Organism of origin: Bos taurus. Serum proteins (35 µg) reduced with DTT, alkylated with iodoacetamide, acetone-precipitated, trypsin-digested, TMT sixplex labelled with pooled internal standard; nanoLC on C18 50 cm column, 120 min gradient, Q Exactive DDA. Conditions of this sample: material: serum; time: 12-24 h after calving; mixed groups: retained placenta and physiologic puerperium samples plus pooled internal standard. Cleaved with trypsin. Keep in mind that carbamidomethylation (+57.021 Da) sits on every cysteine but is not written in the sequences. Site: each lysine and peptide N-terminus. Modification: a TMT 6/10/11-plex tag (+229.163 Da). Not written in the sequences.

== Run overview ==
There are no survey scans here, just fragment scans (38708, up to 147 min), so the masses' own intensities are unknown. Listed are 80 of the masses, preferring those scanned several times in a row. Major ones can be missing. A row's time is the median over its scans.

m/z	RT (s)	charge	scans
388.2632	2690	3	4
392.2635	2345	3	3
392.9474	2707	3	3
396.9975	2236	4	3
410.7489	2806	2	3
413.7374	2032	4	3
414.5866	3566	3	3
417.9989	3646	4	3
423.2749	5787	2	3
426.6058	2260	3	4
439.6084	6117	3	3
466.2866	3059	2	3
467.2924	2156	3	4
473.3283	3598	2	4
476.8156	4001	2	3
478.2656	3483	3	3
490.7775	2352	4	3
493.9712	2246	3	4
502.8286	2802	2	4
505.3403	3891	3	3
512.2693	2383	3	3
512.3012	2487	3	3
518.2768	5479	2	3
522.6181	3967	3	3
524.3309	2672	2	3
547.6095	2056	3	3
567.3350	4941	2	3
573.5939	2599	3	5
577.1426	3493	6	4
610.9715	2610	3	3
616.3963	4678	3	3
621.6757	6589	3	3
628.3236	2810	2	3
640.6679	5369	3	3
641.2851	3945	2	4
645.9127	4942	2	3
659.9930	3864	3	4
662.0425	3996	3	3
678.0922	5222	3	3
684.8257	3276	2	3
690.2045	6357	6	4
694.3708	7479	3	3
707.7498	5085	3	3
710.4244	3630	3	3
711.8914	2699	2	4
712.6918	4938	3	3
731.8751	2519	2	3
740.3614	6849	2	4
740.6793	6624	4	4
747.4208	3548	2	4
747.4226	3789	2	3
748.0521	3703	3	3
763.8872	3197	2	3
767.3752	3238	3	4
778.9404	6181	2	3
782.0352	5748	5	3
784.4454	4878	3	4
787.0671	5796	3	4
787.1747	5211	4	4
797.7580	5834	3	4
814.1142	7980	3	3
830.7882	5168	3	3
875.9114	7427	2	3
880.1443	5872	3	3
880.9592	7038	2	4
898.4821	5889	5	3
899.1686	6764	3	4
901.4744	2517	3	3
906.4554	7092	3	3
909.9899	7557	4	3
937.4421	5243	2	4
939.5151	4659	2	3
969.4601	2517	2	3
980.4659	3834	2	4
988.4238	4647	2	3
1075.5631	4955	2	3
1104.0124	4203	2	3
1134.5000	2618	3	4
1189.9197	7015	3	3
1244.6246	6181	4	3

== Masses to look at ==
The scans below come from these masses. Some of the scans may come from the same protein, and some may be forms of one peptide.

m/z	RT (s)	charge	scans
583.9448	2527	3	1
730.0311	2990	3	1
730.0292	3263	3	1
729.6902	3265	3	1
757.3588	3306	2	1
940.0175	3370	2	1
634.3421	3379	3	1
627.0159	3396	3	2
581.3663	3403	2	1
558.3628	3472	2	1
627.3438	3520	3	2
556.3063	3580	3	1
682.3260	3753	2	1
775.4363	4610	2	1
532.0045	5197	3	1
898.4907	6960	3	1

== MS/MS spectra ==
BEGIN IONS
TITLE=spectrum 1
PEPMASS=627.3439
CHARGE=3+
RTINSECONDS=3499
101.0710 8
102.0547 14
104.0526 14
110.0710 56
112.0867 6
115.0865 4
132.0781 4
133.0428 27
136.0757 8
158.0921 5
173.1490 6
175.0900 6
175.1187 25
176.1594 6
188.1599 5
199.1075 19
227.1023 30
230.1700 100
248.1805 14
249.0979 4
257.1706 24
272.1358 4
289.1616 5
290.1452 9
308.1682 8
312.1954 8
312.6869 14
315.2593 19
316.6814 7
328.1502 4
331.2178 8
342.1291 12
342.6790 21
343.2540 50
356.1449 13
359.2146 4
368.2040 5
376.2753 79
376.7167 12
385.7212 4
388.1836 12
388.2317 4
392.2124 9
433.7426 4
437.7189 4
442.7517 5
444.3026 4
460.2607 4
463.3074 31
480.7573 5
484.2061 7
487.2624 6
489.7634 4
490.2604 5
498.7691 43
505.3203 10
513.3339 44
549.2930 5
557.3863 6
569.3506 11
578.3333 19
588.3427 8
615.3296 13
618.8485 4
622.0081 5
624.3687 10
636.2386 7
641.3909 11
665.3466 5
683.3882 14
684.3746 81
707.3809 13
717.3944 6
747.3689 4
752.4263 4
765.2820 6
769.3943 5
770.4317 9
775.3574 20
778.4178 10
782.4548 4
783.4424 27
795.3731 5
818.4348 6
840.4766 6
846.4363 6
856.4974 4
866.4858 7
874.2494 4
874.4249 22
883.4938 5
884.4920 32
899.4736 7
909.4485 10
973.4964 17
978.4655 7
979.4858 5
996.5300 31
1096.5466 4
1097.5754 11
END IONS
Top hit: LPEN[+0.9840]VTPEEQHK (near certain, 99%)
Source protein: Serpin A3-6 (SERPINA3-6, A2I7N2) (or a close relative)
Marked peaks: y1 at 376.2753; y2 at 513.3339; y2^2 at 257.1706; y3 at 641.3909; y4 at 770.4317; y4^2 at 385.7212; y5 at 899.4736; y6 at 996.5300; y6^2 at 498.7691; y7 at 1097.5754; y7^2 at 549.2930; y11^2 at 769.3943; b1 at 343.2540; b3 at 569.3506; b4 at 684.3746; b5 at 783.4424; b6 at 884.4920; y3-17 at 624.3687; y3-17^2 at 312.6869; y4-18 at 752.4263; y4-18^2 at 376.7167; y6-18^2 at 489.7634; y6-17^2 at 490.2604; b6-18 at 866.4858; a1 at 315.2593; a6 at 856.4974; int(TP) at 199.1075; int(PE) at 227.1023; int(TPE) at 328.1502; int(PEN[+0.9840]) at 342.1291; int(PEE) at 356.1449; int(PEEQ) at 484.2061; immonium Q at 101.0710; immonium E at 102.0547; immonium H at 110.0710; cleaved tag at 230.1700

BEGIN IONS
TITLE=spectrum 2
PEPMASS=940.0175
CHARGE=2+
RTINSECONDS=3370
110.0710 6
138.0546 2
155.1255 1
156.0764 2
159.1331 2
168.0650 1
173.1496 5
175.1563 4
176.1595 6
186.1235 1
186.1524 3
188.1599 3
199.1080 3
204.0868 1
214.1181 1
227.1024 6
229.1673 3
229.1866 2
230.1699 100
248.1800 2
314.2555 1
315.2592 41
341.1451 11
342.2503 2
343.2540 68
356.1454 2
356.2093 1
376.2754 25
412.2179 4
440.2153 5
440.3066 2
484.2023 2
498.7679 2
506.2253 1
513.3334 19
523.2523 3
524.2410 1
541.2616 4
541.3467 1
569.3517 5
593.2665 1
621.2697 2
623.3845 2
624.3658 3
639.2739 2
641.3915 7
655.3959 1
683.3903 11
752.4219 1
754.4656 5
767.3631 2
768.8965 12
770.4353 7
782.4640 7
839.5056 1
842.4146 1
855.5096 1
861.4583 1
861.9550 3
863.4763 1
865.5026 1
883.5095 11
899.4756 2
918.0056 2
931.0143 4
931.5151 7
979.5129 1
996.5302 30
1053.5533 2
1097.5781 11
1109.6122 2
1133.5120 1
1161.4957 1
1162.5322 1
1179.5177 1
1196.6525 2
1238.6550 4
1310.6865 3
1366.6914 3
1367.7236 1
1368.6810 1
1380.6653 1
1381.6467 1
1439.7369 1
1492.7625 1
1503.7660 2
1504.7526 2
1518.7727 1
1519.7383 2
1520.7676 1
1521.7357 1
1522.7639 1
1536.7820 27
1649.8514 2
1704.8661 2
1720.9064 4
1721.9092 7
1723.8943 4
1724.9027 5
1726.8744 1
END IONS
Compared with scan 1, this peptide measures about 0.99 Da lighter. The peaks in common include scan 1's y1, y2, y3, y4, y5, y6, y6^2 and y7. Shifted by that mass, divided by the ion's charge: scan 1's b4 to 683.3903, b5 to 782.4640, b6 to 883.5095, y11^2 to 768.8965.
Top hit: LPENVTPEEQHK (near certain, 99%)
Source protein: Serpin A3-6 (SERPINA3-6, A2I7N2) (or a close relative)
Marked peaks: y1 at 376.2754; y2 at 513.3334; y3 at 641.3915; y4 at 770.4353; y5 at 899.4756; y6 at 996.5302; y6^2 at 498.7679; y7 at 1097.5781; y8 at 1196.6525; y9 at 1310.6865; y10 at 1439.7369; y11 at 1536.7820; y11^2 at 768.8965; b1 at 343.2540; b2 at 440.3066; b3 at 569.3517; b4 at 683.3903; b5 at 782.4640; b6 at 883.5095; b8 at 1109.6122; b9 at 1238.6550; b10 at 1366.6914; b11 at 1503.7660; y3-18 at 623.3845; y3-17 at 624.3658; y4-18 at 752.4219; y6-17 at 979.5129; y11-18 at 1518.7727; b6-18 at 865.5026; a1 at 315.2592; a4 at 655.3959; a5 at 754.4656; a6 at 855.5096; precursor-18^2 at 931.0143; precursor-17^2 at 931.5151; int(NV-28) at 186.1235; int(TP) at 199.1080; int(NV) at 214.1181; int(PE) at 227.1024; int(PEN) at 341.1451; int(PEE) at 356.1454; int(NVTP) at 412.2179; int(PENV) at 440.2153; int(PEEQ) at 484.2023; int(PENVT) at 541.2616; immonium H at 110.0710; cleaved tag at 230.1699

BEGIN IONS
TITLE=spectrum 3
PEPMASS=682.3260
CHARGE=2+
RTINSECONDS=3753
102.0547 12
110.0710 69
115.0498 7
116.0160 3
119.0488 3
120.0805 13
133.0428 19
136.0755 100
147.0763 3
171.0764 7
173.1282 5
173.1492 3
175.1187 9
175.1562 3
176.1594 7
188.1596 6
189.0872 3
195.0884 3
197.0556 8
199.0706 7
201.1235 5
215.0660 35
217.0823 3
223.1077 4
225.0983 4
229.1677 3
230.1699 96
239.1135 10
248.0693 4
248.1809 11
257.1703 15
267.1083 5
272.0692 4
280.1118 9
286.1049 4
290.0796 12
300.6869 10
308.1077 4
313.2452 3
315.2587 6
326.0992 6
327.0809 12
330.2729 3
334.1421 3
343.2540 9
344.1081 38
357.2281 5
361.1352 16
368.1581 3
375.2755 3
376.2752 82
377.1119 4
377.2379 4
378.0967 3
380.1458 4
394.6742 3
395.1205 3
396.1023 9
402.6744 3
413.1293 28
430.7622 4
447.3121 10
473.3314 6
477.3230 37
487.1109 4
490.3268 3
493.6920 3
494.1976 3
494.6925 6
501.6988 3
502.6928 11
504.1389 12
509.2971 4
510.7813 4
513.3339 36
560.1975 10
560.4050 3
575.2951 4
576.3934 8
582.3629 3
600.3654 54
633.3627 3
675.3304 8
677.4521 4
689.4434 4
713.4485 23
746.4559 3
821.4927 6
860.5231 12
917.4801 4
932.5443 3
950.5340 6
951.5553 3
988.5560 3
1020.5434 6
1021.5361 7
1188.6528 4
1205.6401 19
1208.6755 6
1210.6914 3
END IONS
Top hit: not identified

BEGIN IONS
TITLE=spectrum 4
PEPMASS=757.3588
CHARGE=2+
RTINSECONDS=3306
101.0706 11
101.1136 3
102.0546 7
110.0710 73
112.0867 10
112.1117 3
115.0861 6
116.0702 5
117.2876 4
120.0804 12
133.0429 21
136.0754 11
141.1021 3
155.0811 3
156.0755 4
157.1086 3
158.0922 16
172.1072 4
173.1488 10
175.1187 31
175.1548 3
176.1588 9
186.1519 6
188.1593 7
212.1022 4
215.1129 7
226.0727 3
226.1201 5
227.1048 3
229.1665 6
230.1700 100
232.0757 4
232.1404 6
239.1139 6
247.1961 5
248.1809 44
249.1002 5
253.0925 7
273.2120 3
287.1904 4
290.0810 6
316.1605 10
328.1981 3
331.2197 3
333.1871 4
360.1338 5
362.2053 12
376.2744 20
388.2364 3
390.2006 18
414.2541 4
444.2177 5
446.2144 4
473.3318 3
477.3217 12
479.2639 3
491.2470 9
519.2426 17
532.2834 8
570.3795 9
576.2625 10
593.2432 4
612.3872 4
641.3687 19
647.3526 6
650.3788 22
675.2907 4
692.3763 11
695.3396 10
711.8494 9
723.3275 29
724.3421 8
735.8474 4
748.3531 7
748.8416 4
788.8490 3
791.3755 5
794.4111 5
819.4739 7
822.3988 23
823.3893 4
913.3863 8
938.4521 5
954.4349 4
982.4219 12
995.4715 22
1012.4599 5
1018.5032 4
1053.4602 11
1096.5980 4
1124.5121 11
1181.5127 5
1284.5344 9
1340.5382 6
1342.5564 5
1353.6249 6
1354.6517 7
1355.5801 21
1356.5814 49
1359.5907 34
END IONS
Top hit: CEGFVCAQTGR (near certain, 99%)
Source protein: Complement component C8 beta chain (C8B, A0AAA9TJ14)
Marked peaks: y1 at 175.1187; y2 at 232.1404; y3 at 333.1871; y5 at 532.2834; y7 at 791.3755; y8 at 938.4521; y9 at 995.4715; y10 at 1124.5121; b1 at 390.2006; b2 at 519.2426; b3 at 576.2625; b4 at 723.3275; b5 at 822.3988; b6 at 982.4219; b7 at 1053.4602; b8 at 1181.5127; y1-18 at 157.1086; y1-17 at 158.0922; y2-17 at 215.1129; y3-17 at 316.1605; y4-17 at 444.2177; y6-17 at 675.2907; a1 at 362.2053; a2 at 491.2470; a4 at 695.3396; a6 at 954.4349; precursor-18^2 at 748.3531; precursor-17^2 at 748.8416; int(CAQ) at 360.1338; immonium Q at 101.0706; immonium E at 102.0546; immonium R-17 at 112.0867; immonium F at 120.0804; immonium C(cam) at 133.0429; cleaved tag at 230.1700

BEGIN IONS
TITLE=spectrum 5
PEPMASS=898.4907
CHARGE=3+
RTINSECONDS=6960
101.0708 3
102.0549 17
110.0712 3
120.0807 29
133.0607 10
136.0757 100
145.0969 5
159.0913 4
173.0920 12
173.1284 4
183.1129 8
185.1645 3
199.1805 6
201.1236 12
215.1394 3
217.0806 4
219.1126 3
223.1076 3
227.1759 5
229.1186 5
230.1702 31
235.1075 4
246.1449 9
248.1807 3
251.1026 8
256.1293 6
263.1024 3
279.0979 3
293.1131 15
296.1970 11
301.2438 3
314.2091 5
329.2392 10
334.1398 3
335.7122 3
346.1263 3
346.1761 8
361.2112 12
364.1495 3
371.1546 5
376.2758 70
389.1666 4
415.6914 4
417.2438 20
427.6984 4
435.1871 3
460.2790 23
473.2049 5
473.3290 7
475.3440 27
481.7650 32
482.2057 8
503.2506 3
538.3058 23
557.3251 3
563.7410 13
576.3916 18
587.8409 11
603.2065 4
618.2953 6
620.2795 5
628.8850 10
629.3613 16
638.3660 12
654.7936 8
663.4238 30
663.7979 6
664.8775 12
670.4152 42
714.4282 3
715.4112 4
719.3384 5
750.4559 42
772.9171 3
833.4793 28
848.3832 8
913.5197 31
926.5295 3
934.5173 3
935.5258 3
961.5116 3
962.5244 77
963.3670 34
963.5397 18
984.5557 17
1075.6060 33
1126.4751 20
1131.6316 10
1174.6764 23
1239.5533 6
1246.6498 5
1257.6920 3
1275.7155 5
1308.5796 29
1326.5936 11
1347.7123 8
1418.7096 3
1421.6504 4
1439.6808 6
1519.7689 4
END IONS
Top hit: VMPLYELVTATDFAYSSTVK (near certain, 99%)
Source protein: Complement component C8 beta chain (C8B, A0AAA9TJ14)
Marked peaks: y1 at 376.2758; y2 at 475.3440; y3 at 576.3916; y4 at 663.4238; y5 at 750.4559; y6 at 913.5197; y7 at 984.5557; y8 at 1131.6316; y9 at 1246.6498; b1 at 329.2392; b2 at 460.2790; b4 at 670.4152; b5 at 833.4793; b6 at 962.5244; b7 at 1075.6060; b8 at 1174.6764; b9 at 1275.7155; a1 at 301.2438; int(TA-28) at 145.0969; int(TA) at 173.0920; int(VT-28) at 173.1284; int(VT-18) at 183.1129; int(VT) at 201.1236; int(TD) at 217.0806; int(FA) at 219.1126; int(YS-28) at 223.1076; int(AY) at 235.1075; int(YS) at 251.1026; int(DF) at 263.1024; int(YE) at 293.1131; int(LVT-18) at 296.1970; int(LVT) at 314.2091; int(DFA) at 334.1398; int(TDF) at 364.1495; int(TATD) at 389.1666; int(ATDF) at 435.1871; int(PLYE) at 503.2506; immonium E at 102.0549; immonium F at 120.0807; immonium Y at 136.0757; cleaved tag at 230.1702

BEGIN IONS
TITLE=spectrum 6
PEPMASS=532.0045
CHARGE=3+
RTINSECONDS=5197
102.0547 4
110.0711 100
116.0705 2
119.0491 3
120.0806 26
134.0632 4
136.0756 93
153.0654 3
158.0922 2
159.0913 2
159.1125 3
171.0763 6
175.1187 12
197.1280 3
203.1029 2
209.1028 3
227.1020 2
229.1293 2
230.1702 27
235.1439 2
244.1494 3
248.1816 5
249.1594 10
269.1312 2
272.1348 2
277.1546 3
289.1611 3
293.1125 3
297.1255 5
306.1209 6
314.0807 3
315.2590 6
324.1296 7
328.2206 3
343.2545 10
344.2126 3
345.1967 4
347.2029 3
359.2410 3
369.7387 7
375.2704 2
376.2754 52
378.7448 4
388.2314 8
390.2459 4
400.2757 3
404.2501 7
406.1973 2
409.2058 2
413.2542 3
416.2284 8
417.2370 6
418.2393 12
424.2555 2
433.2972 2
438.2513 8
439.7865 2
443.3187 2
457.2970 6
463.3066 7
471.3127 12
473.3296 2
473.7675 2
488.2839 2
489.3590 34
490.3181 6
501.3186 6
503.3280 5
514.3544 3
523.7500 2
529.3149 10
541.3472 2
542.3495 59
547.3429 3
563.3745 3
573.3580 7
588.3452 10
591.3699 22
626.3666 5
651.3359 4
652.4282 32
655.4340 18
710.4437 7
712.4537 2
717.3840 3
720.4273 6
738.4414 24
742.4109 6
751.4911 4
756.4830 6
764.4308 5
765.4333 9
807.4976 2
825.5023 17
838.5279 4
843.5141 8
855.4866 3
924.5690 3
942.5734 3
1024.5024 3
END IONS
Top hit: IGAAITSVYLK (near certain, 99%)
Source protein: Complement component C8 beta chain (C8B, A0AAA9TJ14)
Marked peaks: y1 at 376.2754; y2 at 489.3590; y3 at 652.4282; y4 at 751.4911; y5 at 838.5279; b1 at 343.2545; b2 at 400.2757; b3 at 471.3127; b4 at 542.3495; b5 at 655.4340; b6 at 756.4830; b7 at 843.5141; b8 at 942.5734; b7-18 at 825.5023; b8-18 at 924.5690; a1 at 315.2590; a3 at 443.3187; a4 at 514.3544; int(YL-28) at 249.1594; int(YL) at 277.1546; immonium Y at 136.0756; cleaved tag at 230.1702

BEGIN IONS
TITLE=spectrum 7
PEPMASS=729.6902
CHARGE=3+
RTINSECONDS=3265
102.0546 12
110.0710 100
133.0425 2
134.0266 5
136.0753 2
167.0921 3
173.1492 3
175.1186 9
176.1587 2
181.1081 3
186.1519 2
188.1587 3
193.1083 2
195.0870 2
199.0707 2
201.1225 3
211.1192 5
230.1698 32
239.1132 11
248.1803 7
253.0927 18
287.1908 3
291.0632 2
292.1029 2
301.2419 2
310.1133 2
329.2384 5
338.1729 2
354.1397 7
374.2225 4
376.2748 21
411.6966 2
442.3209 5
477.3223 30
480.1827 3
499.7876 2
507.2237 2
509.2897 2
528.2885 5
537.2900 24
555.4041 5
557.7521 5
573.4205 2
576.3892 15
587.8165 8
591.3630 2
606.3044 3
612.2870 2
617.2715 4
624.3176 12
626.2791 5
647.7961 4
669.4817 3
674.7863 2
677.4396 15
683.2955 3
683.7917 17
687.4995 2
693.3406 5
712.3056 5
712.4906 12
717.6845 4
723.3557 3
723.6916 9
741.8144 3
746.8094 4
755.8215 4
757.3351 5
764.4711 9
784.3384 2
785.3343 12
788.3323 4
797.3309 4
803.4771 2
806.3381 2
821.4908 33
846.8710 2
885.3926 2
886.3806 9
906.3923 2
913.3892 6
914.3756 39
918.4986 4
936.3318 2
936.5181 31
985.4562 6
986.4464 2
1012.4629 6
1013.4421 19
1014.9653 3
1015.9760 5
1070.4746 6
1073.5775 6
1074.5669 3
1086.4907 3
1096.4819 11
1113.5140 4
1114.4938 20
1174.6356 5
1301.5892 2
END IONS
Top hit: unidentified

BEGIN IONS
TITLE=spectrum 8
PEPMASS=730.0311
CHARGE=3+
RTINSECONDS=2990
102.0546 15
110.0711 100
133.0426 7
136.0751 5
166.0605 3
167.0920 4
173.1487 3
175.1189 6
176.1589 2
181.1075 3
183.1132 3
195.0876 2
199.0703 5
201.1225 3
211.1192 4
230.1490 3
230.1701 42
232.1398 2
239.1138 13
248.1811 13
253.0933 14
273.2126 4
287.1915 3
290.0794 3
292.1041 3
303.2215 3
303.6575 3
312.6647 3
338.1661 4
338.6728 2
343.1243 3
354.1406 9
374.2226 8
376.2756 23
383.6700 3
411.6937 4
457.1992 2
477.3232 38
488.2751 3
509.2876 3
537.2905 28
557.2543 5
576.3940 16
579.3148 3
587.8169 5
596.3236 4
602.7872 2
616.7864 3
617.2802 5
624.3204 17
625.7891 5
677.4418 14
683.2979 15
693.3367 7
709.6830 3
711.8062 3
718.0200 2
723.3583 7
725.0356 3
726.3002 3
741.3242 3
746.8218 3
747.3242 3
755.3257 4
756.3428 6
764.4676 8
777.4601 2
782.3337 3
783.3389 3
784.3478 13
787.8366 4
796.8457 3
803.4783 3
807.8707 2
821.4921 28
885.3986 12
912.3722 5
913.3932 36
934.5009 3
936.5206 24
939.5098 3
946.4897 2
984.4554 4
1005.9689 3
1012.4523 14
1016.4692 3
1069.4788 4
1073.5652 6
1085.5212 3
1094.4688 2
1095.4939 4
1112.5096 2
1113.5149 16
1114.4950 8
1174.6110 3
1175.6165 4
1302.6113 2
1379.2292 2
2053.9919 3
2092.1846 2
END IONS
Top hit: not identified

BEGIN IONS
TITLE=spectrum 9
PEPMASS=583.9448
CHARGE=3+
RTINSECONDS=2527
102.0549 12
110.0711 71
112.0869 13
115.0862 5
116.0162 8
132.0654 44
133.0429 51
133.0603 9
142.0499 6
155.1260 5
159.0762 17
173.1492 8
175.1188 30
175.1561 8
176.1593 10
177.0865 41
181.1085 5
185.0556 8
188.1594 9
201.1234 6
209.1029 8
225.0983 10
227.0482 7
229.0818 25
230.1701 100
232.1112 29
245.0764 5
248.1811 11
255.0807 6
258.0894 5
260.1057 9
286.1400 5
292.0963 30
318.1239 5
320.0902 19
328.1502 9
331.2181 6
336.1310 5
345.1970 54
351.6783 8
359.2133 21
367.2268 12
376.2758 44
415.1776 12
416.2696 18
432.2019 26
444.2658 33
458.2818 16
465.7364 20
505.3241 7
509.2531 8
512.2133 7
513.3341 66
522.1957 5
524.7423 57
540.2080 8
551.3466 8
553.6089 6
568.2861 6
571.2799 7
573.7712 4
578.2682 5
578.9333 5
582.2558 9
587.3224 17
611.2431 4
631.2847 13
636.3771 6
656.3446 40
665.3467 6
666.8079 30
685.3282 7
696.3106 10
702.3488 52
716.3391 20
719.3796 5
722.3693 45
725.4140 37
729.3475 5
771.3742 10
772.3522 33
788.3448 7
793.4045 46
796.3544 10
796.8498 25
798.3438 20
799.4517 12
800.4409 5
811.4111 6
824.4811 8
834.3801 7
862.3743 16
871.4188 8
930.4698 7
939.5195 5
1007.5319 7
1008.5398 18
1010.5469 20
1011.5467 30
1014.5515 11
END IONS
Top hit: EVEDCVSNRPCR (near certain, 99%)
Source protein: Complement component C8 beta chain (C8B, A0AAA9TJ14)
Marked peaks: y1 at 175.1188; y3 at 432.2019; y5^2 at 351.6783; y8^2 at 524.7423; y9^2 at 582.2558; y11^2 at 696.3106; b1 at 359.2133; b2 at 458.2818; b3 at 587.3224; b4 at 702.3488; b5 at 862.3743; y2-17 at 318.1239; y3-17 at 415.1776; y4-17 at 571.2799; y4-17^2 at 286.1400; y6-18 at 771.3742; y6-17 at 772.3522; y7-17 at 871.4188; a1 at 331.2181; a5 at 834.3801; precursor-17^3 at 578.2682; immonium E at 102.0549; immonium R-17 at 112.0869; immonium C(cam) at 133.0429; cleaved tag at 230.1701

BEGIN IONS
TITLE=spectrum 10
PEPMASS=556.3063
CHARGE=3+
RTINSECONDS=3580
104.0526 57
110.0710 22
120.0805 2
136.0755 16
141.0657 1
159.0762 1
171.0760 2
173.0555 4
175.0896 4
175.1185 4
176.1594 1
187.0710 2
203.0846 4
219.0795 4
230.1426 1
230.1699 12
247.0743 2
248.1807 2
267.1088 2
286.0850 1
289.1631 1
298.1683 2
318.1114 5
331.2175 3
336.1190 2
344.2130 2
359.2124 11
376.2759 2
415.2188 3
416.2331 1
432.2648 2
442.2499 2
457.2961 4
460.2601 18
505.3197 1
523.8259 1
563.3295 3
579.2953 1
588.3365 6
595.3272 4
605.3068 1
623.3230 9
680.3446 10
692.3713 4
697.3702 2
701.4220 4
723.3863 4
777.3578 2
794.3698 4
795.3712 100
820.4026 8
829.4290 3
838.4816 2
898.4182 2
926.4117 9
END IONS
Top hit: NLMLHHEFLQR (near certain, 99%)
Source protein: Complement component C8 beta chain (C8B, A0AAA9TJ14)
Marked peaks: y1 at 175.1185; y4 at 563.3295; y5 at 692.3713; y6 at 829.4290; y6^2 at 415.2188; b1 at 344.2130; b2 at 457.2961; b3 at 588.3365; b4 at 701.4220; b5 at 838.4816; immonium M at 104.0526; immonium H at 110.0710; immonium F at 120.0805; cleaved tag at 230.1699

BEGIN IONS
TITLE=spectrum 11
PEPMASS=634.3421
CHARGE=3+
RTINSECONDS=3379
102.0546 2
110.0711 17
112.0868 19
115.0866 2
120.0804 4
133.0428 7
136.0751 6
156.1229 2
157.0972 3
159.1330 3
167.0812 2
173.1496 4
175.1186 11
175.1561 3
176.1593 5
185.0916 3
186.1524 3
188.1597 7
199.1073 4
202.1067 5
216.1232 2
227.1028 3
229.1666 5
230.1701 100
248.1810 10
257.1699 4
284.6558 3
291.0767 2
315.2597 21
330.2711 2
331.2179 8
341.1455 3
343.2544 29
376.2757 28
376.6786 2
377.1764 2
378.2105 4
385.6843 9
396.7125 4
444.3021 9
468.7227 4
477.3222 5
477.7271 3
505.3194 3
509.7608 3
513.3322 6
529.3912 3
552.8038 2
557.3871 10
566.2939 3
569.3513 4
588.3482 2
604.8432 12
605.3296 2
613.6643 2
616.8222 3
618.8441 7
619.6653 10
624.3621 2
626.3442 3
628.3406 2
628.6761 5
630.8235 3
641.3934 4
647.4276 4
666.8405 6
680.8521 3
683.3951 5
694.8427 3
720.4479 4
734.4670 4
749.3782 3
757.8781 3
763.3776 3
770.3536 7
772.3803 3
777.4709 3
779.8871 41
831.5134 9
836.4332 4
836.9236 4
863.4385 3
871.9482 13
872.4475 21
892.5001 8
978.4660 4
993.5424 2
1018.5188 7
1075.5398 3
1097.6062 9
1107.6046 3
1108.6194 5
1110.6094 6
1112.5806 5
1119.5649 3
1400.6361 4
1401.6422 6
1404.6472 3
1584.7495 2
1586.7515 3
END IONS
Against scan 2, this peptide measures about 21.98 Da heavier. Shared peaks include scan 2's b1, b3, b4, y1, y2 and y3. Moved by the same mass, divided by the ion's charge: that scan's y6 to 1018.5188, y6^2 to 509.7608, y7 to 1119.5649, y11^2 to 779.8871.
Top hit: LPENVTPEEQHK, carrying a sodium ion in place of a proton (+21.982 Da) at an undetermined site (very likely, 90%)
Source protein: Serpin A3-6 (SERPINA3-6, A2I7N2) (or a close relative)
Marked peaks: y1 at 376.2757; y2 at 513.3322; y2^2 at 257.1699; y3 at 641.3934; y4^2 at 396.7125; y6 at 1018.5188; y6^2 at 509.7608; y7 at 1119.5649; y9^2 at 666.8405; y11^2 at 779.8871; b1 at 343.2544; b3 at 569.3513; b4 at 683.3951; b11^2 at 763.3776; y3-17 at 624.3621; a1 at 315.2597; precursor-18^3 at 628.3406; int(PEN) at 341.1455; immonium E at 102.0546; immonium H at 110.0711; cleaved tag at 230.1701

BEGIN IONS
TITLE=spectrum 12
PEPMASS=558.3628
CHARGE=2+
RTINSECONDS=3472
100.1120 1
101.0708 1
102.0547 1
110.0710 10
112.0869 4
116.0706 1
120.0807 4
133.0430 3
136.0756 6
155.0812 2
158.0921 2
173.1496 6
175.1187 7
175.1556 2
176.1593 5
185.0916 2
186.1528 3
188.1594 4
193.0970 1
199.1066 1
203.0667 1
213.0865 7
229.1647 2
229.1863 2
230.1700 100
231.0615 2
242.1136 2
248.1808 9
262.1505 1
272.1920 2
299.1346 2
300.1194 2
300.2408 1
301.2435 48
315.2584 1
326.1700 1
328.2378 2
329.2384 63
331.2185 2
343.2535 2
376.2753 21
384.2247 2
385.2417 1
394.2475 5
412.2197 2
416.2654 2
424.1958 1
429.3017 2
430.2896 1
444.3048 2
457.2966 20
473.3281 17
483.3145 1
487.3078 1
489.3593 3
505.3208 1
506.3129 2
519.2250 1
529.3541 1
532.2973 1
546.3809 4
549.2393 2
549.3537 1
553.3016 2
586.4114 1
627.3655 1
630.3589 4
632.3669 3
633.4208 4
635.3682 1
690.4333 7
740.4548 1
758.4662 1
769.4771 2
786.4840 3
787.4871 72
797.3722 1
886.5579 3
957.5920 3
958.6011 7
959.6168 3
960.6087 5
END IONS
Top hit: VPGSGLK (near certain, 98%)
Source protein: IGLL1 protein (IGLL1, A4IFI0)
Marked peaks: y1 at 376.2753; y2 at 489.3593; y3 at 546.3809; y5 at 690.4333; y6 at 787.4871; y6^2 at 394.2475; b1 at 329.2384; b3 at 483.3145; b5 at 627.3655; b6 at 740.4548; y3-17 at 529.3541; y6-18 at 769.4771; y6-18^2 at 385.2417; a1 at 301.2435; precursor-18^2 at 549.3537; int(PG) at 155.0812; int(PGS) at 242.1136; int(PGSG) at 299.1346; int(PGSGL) at 412.2197; cleaved tag at 230.1700

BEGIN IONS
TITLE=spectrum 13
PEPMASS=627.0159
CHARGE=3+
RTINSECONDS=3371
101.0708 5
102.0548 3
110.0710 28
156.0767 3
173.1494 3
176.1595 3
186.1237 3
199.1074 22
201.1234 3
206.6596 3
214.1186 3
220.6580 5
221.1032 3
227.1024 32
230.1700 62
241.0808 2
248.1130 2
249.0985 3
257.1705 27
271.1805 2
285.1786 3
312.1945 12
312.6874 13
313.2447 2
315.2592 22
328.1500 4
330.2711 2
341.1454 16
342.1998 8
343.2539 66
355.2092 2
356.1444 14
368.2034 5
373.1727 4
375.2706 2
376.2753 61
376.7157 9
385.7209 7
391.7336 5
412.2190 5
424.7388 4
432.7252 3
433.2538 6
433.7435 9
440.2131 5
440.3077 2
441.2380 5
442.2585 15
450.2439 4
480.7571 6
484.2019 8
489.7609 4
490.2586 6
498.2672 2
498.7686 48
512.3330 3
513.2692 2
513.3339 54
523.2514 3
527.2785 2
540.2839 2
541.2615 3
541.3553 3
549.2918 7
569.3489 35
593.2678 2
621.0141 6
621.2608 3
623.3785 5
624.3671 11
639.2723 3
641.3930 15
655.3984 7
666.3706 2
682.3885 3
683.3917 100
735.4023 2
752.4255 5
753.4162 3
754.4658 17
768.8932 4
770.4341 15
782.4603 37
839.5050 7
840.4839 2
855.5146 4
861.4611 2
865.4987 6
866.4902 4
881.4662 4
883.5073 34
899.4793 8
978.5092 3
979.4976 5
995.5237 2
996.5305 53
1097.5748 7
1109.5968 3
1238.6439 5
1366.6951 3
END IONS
Same neutral mass as scan 2, in a different charge state and at about the same time. Shared peaks include scan 2's y2, y3, y4, y5, y6, y6^2, y7 and y11^2.
Top hit: LPENVTPEEQHK (near certain, 99%)
Source protein: Serpin A3-6 (SERPINA3-6, A2I7N2) (or a close relative)
Marked peaks: y1 at 376.2753; y2 at 513.3339; y2^2 at 257.1705; y3 at 641.3930; y4 at 770.4341; y4^2 at 385.7209; y5 at 899.4793; y5^2 at 450.2439; y6 at 996.5305; y6^2 at 498.7686; y7 at 1097.5748; y7^2 at 549.2918; y11^2 at 768.8932; b1 at 343.2539; b2 at 440.3077; b3 at 569.3489; b4 at 683.3917; b5 at 782.4603; b6 at 883.5073; b8 at 1109.5968; b9 at 1238.6439; b10 at 1366.6951; y3-18 at 623.3785; y3-17 at 624.3671; y3-17^2 at 312.6874; y4-18 at 752.4255; y4-18^2 at 376.7157; y5-18 at 881.4662; y5-18^2 at 441.2380; y6-17 at 979.4976; y6-18^2 at 489.7609; y6-17^2 at 490.2586; y7-18^2 at 540.2839; b4-17 at 666.3706; b6-18 at 865.4987; a1 at 315.2592; a3 at 541.3553; a4 at 655.3984; a5 at 754.4658; a6 at 855.5146; precursor-18^3 at 621.0141; int(NV-28) at 186.1237; int(TP) at 199.1074; int(VT) at 201.1234; int(NV) at 214.1186; int(PE) at 227.1024; int(TPE) at 328.1500; int(PEN) at 341.1454; int(PEE) at 356.1444; int(NVTP) at 412.2190; int(PENV) at 440.2131; int(PEEQ) at 484.2019; int(PENVT) at 541.2615; int(PEEQH) at 621.2608; immonium Q at 101.0708; immonium E at 102.0548; immonium H at 110.0710; cleaved tag at 230.1700

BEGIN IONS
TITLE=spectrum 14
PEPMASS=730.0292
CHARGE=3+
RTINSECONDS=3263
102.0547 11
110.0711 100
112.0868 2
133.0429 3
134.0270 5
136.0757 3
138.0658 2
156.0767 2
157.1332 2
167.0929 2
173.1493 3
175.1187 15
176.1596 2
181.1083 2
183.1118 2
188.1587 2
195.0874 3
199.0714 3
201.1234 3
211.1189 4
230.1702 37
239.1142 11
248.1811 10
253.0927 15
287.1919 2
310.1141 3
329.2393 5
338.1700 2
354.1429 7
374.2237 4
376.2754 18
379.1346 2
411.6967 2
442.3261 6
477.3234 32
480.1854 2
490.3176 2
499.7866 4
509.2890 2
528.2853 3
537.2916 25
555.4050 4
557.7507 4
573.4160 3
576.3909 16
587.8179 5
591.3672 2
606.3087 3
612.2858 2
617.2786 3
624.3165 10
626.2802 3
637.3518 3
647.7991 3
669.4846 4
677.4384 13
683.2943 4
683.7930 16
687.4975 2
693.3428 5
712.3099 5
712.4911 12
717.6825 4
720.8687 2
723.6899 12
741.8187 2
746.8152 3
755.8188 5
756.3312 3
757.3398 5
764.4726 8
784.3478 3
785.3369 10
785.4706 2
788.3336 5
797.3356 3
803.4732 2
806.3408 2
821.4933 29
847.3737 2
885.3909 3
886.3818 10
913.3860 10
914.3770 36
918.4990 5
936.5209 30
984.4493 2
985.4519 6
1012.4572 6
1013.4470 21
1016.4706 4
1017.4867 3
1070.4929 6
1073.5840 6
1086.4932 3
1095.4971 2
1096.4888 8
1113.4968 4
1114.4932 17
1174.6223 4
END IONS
Top hit: no confident match

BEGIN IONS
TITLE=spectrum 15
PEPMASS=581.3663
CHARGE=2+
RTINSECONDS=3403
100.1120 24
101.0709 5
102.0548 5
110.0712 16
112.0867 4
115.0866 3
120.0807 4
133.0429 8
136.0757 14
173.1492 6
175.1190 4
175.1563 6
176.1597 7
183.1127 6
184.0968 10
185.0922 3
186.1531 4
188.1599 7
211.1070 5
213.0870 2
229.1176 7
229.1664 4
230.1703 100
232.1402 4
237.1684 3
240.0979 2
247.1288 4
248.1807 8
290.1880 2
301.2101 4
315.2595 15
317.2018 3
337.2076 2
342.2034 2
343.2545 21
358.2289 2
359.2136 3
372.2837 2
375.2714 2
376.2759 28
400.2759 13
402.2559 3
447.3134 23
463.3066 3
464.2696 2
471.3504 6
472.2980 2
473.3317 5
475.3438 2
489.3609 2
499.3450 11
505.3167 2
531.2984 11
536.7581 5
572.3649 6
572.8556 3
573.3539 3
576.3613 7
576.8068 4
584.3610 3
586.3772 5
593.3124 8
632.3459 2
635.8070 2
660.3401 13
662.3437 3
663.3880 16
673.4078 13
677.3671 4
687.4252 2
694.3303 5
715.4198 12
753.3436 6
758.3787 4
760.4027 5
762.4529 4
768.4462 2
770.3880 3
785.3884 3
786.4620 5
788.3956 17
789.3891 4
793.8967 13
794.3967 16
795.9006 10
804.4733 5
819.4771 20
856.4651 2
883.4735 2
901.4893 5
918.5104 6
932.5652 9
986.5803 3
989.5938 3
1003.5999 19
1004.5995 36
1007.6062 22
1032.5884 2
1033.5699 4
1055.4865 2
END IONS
Top hit: LGVSEAK (near certain, 99%)
Source protein: Complement component C8 beta chain (C8B, A0AAA9TJ14)
Marked peaks: y1 at 376.2759; y2 at 447.3134; y3 at 576.3613; y4 at 663.3880; y5 at 762.4529; y6 at 819.4771; b1 at 343.2545; b2 at 400.2759; b3 at 499.3450; b4 at 586.3772; b5 at 715.4198; b6 at 786.4620; b6-18 at 768.4462; a1 at 315.2595; a2 at 372.2837; a3 at 471.3504; a5 at 687.4252; precursor-18^2 at 572.3649; precursor-17^2 at 572.8556; immonium E at 102.0548; cleaved tag at 230.1703; precursor-17^2+i at 573.3539

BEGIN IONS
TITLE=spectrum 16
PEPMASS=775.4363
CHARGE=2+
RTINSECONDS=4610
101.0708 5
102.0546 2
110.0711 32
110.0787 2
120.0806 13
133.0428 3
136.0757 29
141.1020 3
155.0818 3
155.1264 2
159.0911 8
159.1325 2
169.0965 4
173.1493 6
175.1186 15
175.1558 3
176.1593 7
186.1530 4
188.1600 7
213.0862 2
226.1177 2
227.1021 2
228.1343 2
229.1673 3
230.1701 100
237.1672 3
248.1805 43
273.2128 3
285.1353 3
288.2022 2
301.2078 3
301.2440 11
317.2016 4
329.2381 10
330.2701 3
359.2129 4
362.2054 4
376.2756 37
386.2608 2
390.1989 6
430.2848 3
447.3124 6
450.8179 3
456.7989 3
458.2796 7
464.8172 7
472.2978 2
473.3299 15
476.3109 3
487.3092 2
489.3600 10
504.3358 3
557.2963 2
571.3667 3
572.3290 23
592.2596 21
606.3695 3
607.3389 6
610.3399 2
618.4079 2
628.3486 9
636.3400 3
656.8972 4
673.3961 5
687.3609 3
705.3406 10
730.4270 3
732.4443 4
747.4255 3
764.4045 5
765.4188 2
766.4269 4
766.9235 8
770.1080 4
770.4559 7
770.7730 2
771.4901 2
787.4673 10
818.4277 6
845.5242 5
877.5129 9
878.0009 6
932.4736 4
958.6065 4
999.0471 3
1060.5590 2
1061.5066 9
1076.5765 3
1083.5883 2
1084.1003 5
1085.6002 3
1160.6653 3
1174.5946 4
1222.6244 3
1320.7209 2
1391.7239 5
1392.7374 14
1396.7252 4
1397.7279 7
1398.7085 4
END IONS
Top hit: CSDILNEIK (near certain, 99%)
Source protein: Complement component C8 beta chain (C8B, A0AAA9TJ14)
Marked peaks: y1 at 376.2756; y2 at 489.3600; y3 at 618.4079; y4 at 732.4443; y5 at 845.5242; y6 at 958.6065; y8 at 1160.6653; b1 at 390.1989; b3 at 592.2596; b4 at 705.3406; b5 at 818.4277; b6 at 932.4736; b7 at 1061.5066; b8 at 1174.5946; y8-17^2 at 572.3290; a1 at 362.2054; precursor-18^2 at 766.4269; precursor-17^2 at 766.9235; immonium E at 102.0546; immonium C(cam) at 133.0428; cleaved tag at 230.1701

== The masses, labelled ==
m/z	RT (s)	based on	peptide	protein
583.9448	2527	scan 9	EVEDCVSNRPCR	C8B
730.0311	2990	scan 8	no label	-
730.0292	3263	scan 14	no label	-
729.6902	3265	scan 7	no label	-
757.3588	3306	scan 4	CEGFVCAQTGR	C8B
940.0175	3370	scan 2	LPENVTPEEQHK	SERPINA3-6 (or a close relative)
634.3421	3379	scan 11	LPENVTPEEQHK and a sodium ion in place of a proton (+21.982 Da), position not fixed by the fragments	SERPINA3-6 (or a close relative)
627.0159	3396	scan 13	LPENVTPEEQHK	SERPINA3-6 (or a close relative)
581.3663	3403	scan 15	LGVSEAK	C8B
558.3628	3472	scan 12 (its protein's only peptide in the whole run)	VPGSGLK	IGLL1 (rests on one peptide)
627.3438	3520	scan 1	LPEN[+0.9840]VTPEEQHK	SERPINA3-6 (or a close relative)
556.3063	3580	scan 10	NLMLHHEFLQR	C8B
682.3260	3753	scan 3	no label	-
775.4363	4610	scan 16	CSDILNEIK	C8B
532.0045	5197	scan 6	IGAAITSVYLK	C8B
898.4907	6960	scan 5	VMPLYELVTATDFAYSSTVK	C8B

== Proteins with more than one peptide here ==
- Scans 4, 5, 6, 9, 10, 15 and 16: 7 peptides of Complement component C8 beta chain (C8B, A0AAA9TJ14). These scans cover residues 106-117, 122-132, 310-320, 385-411 and 467-486 of its 590 residues.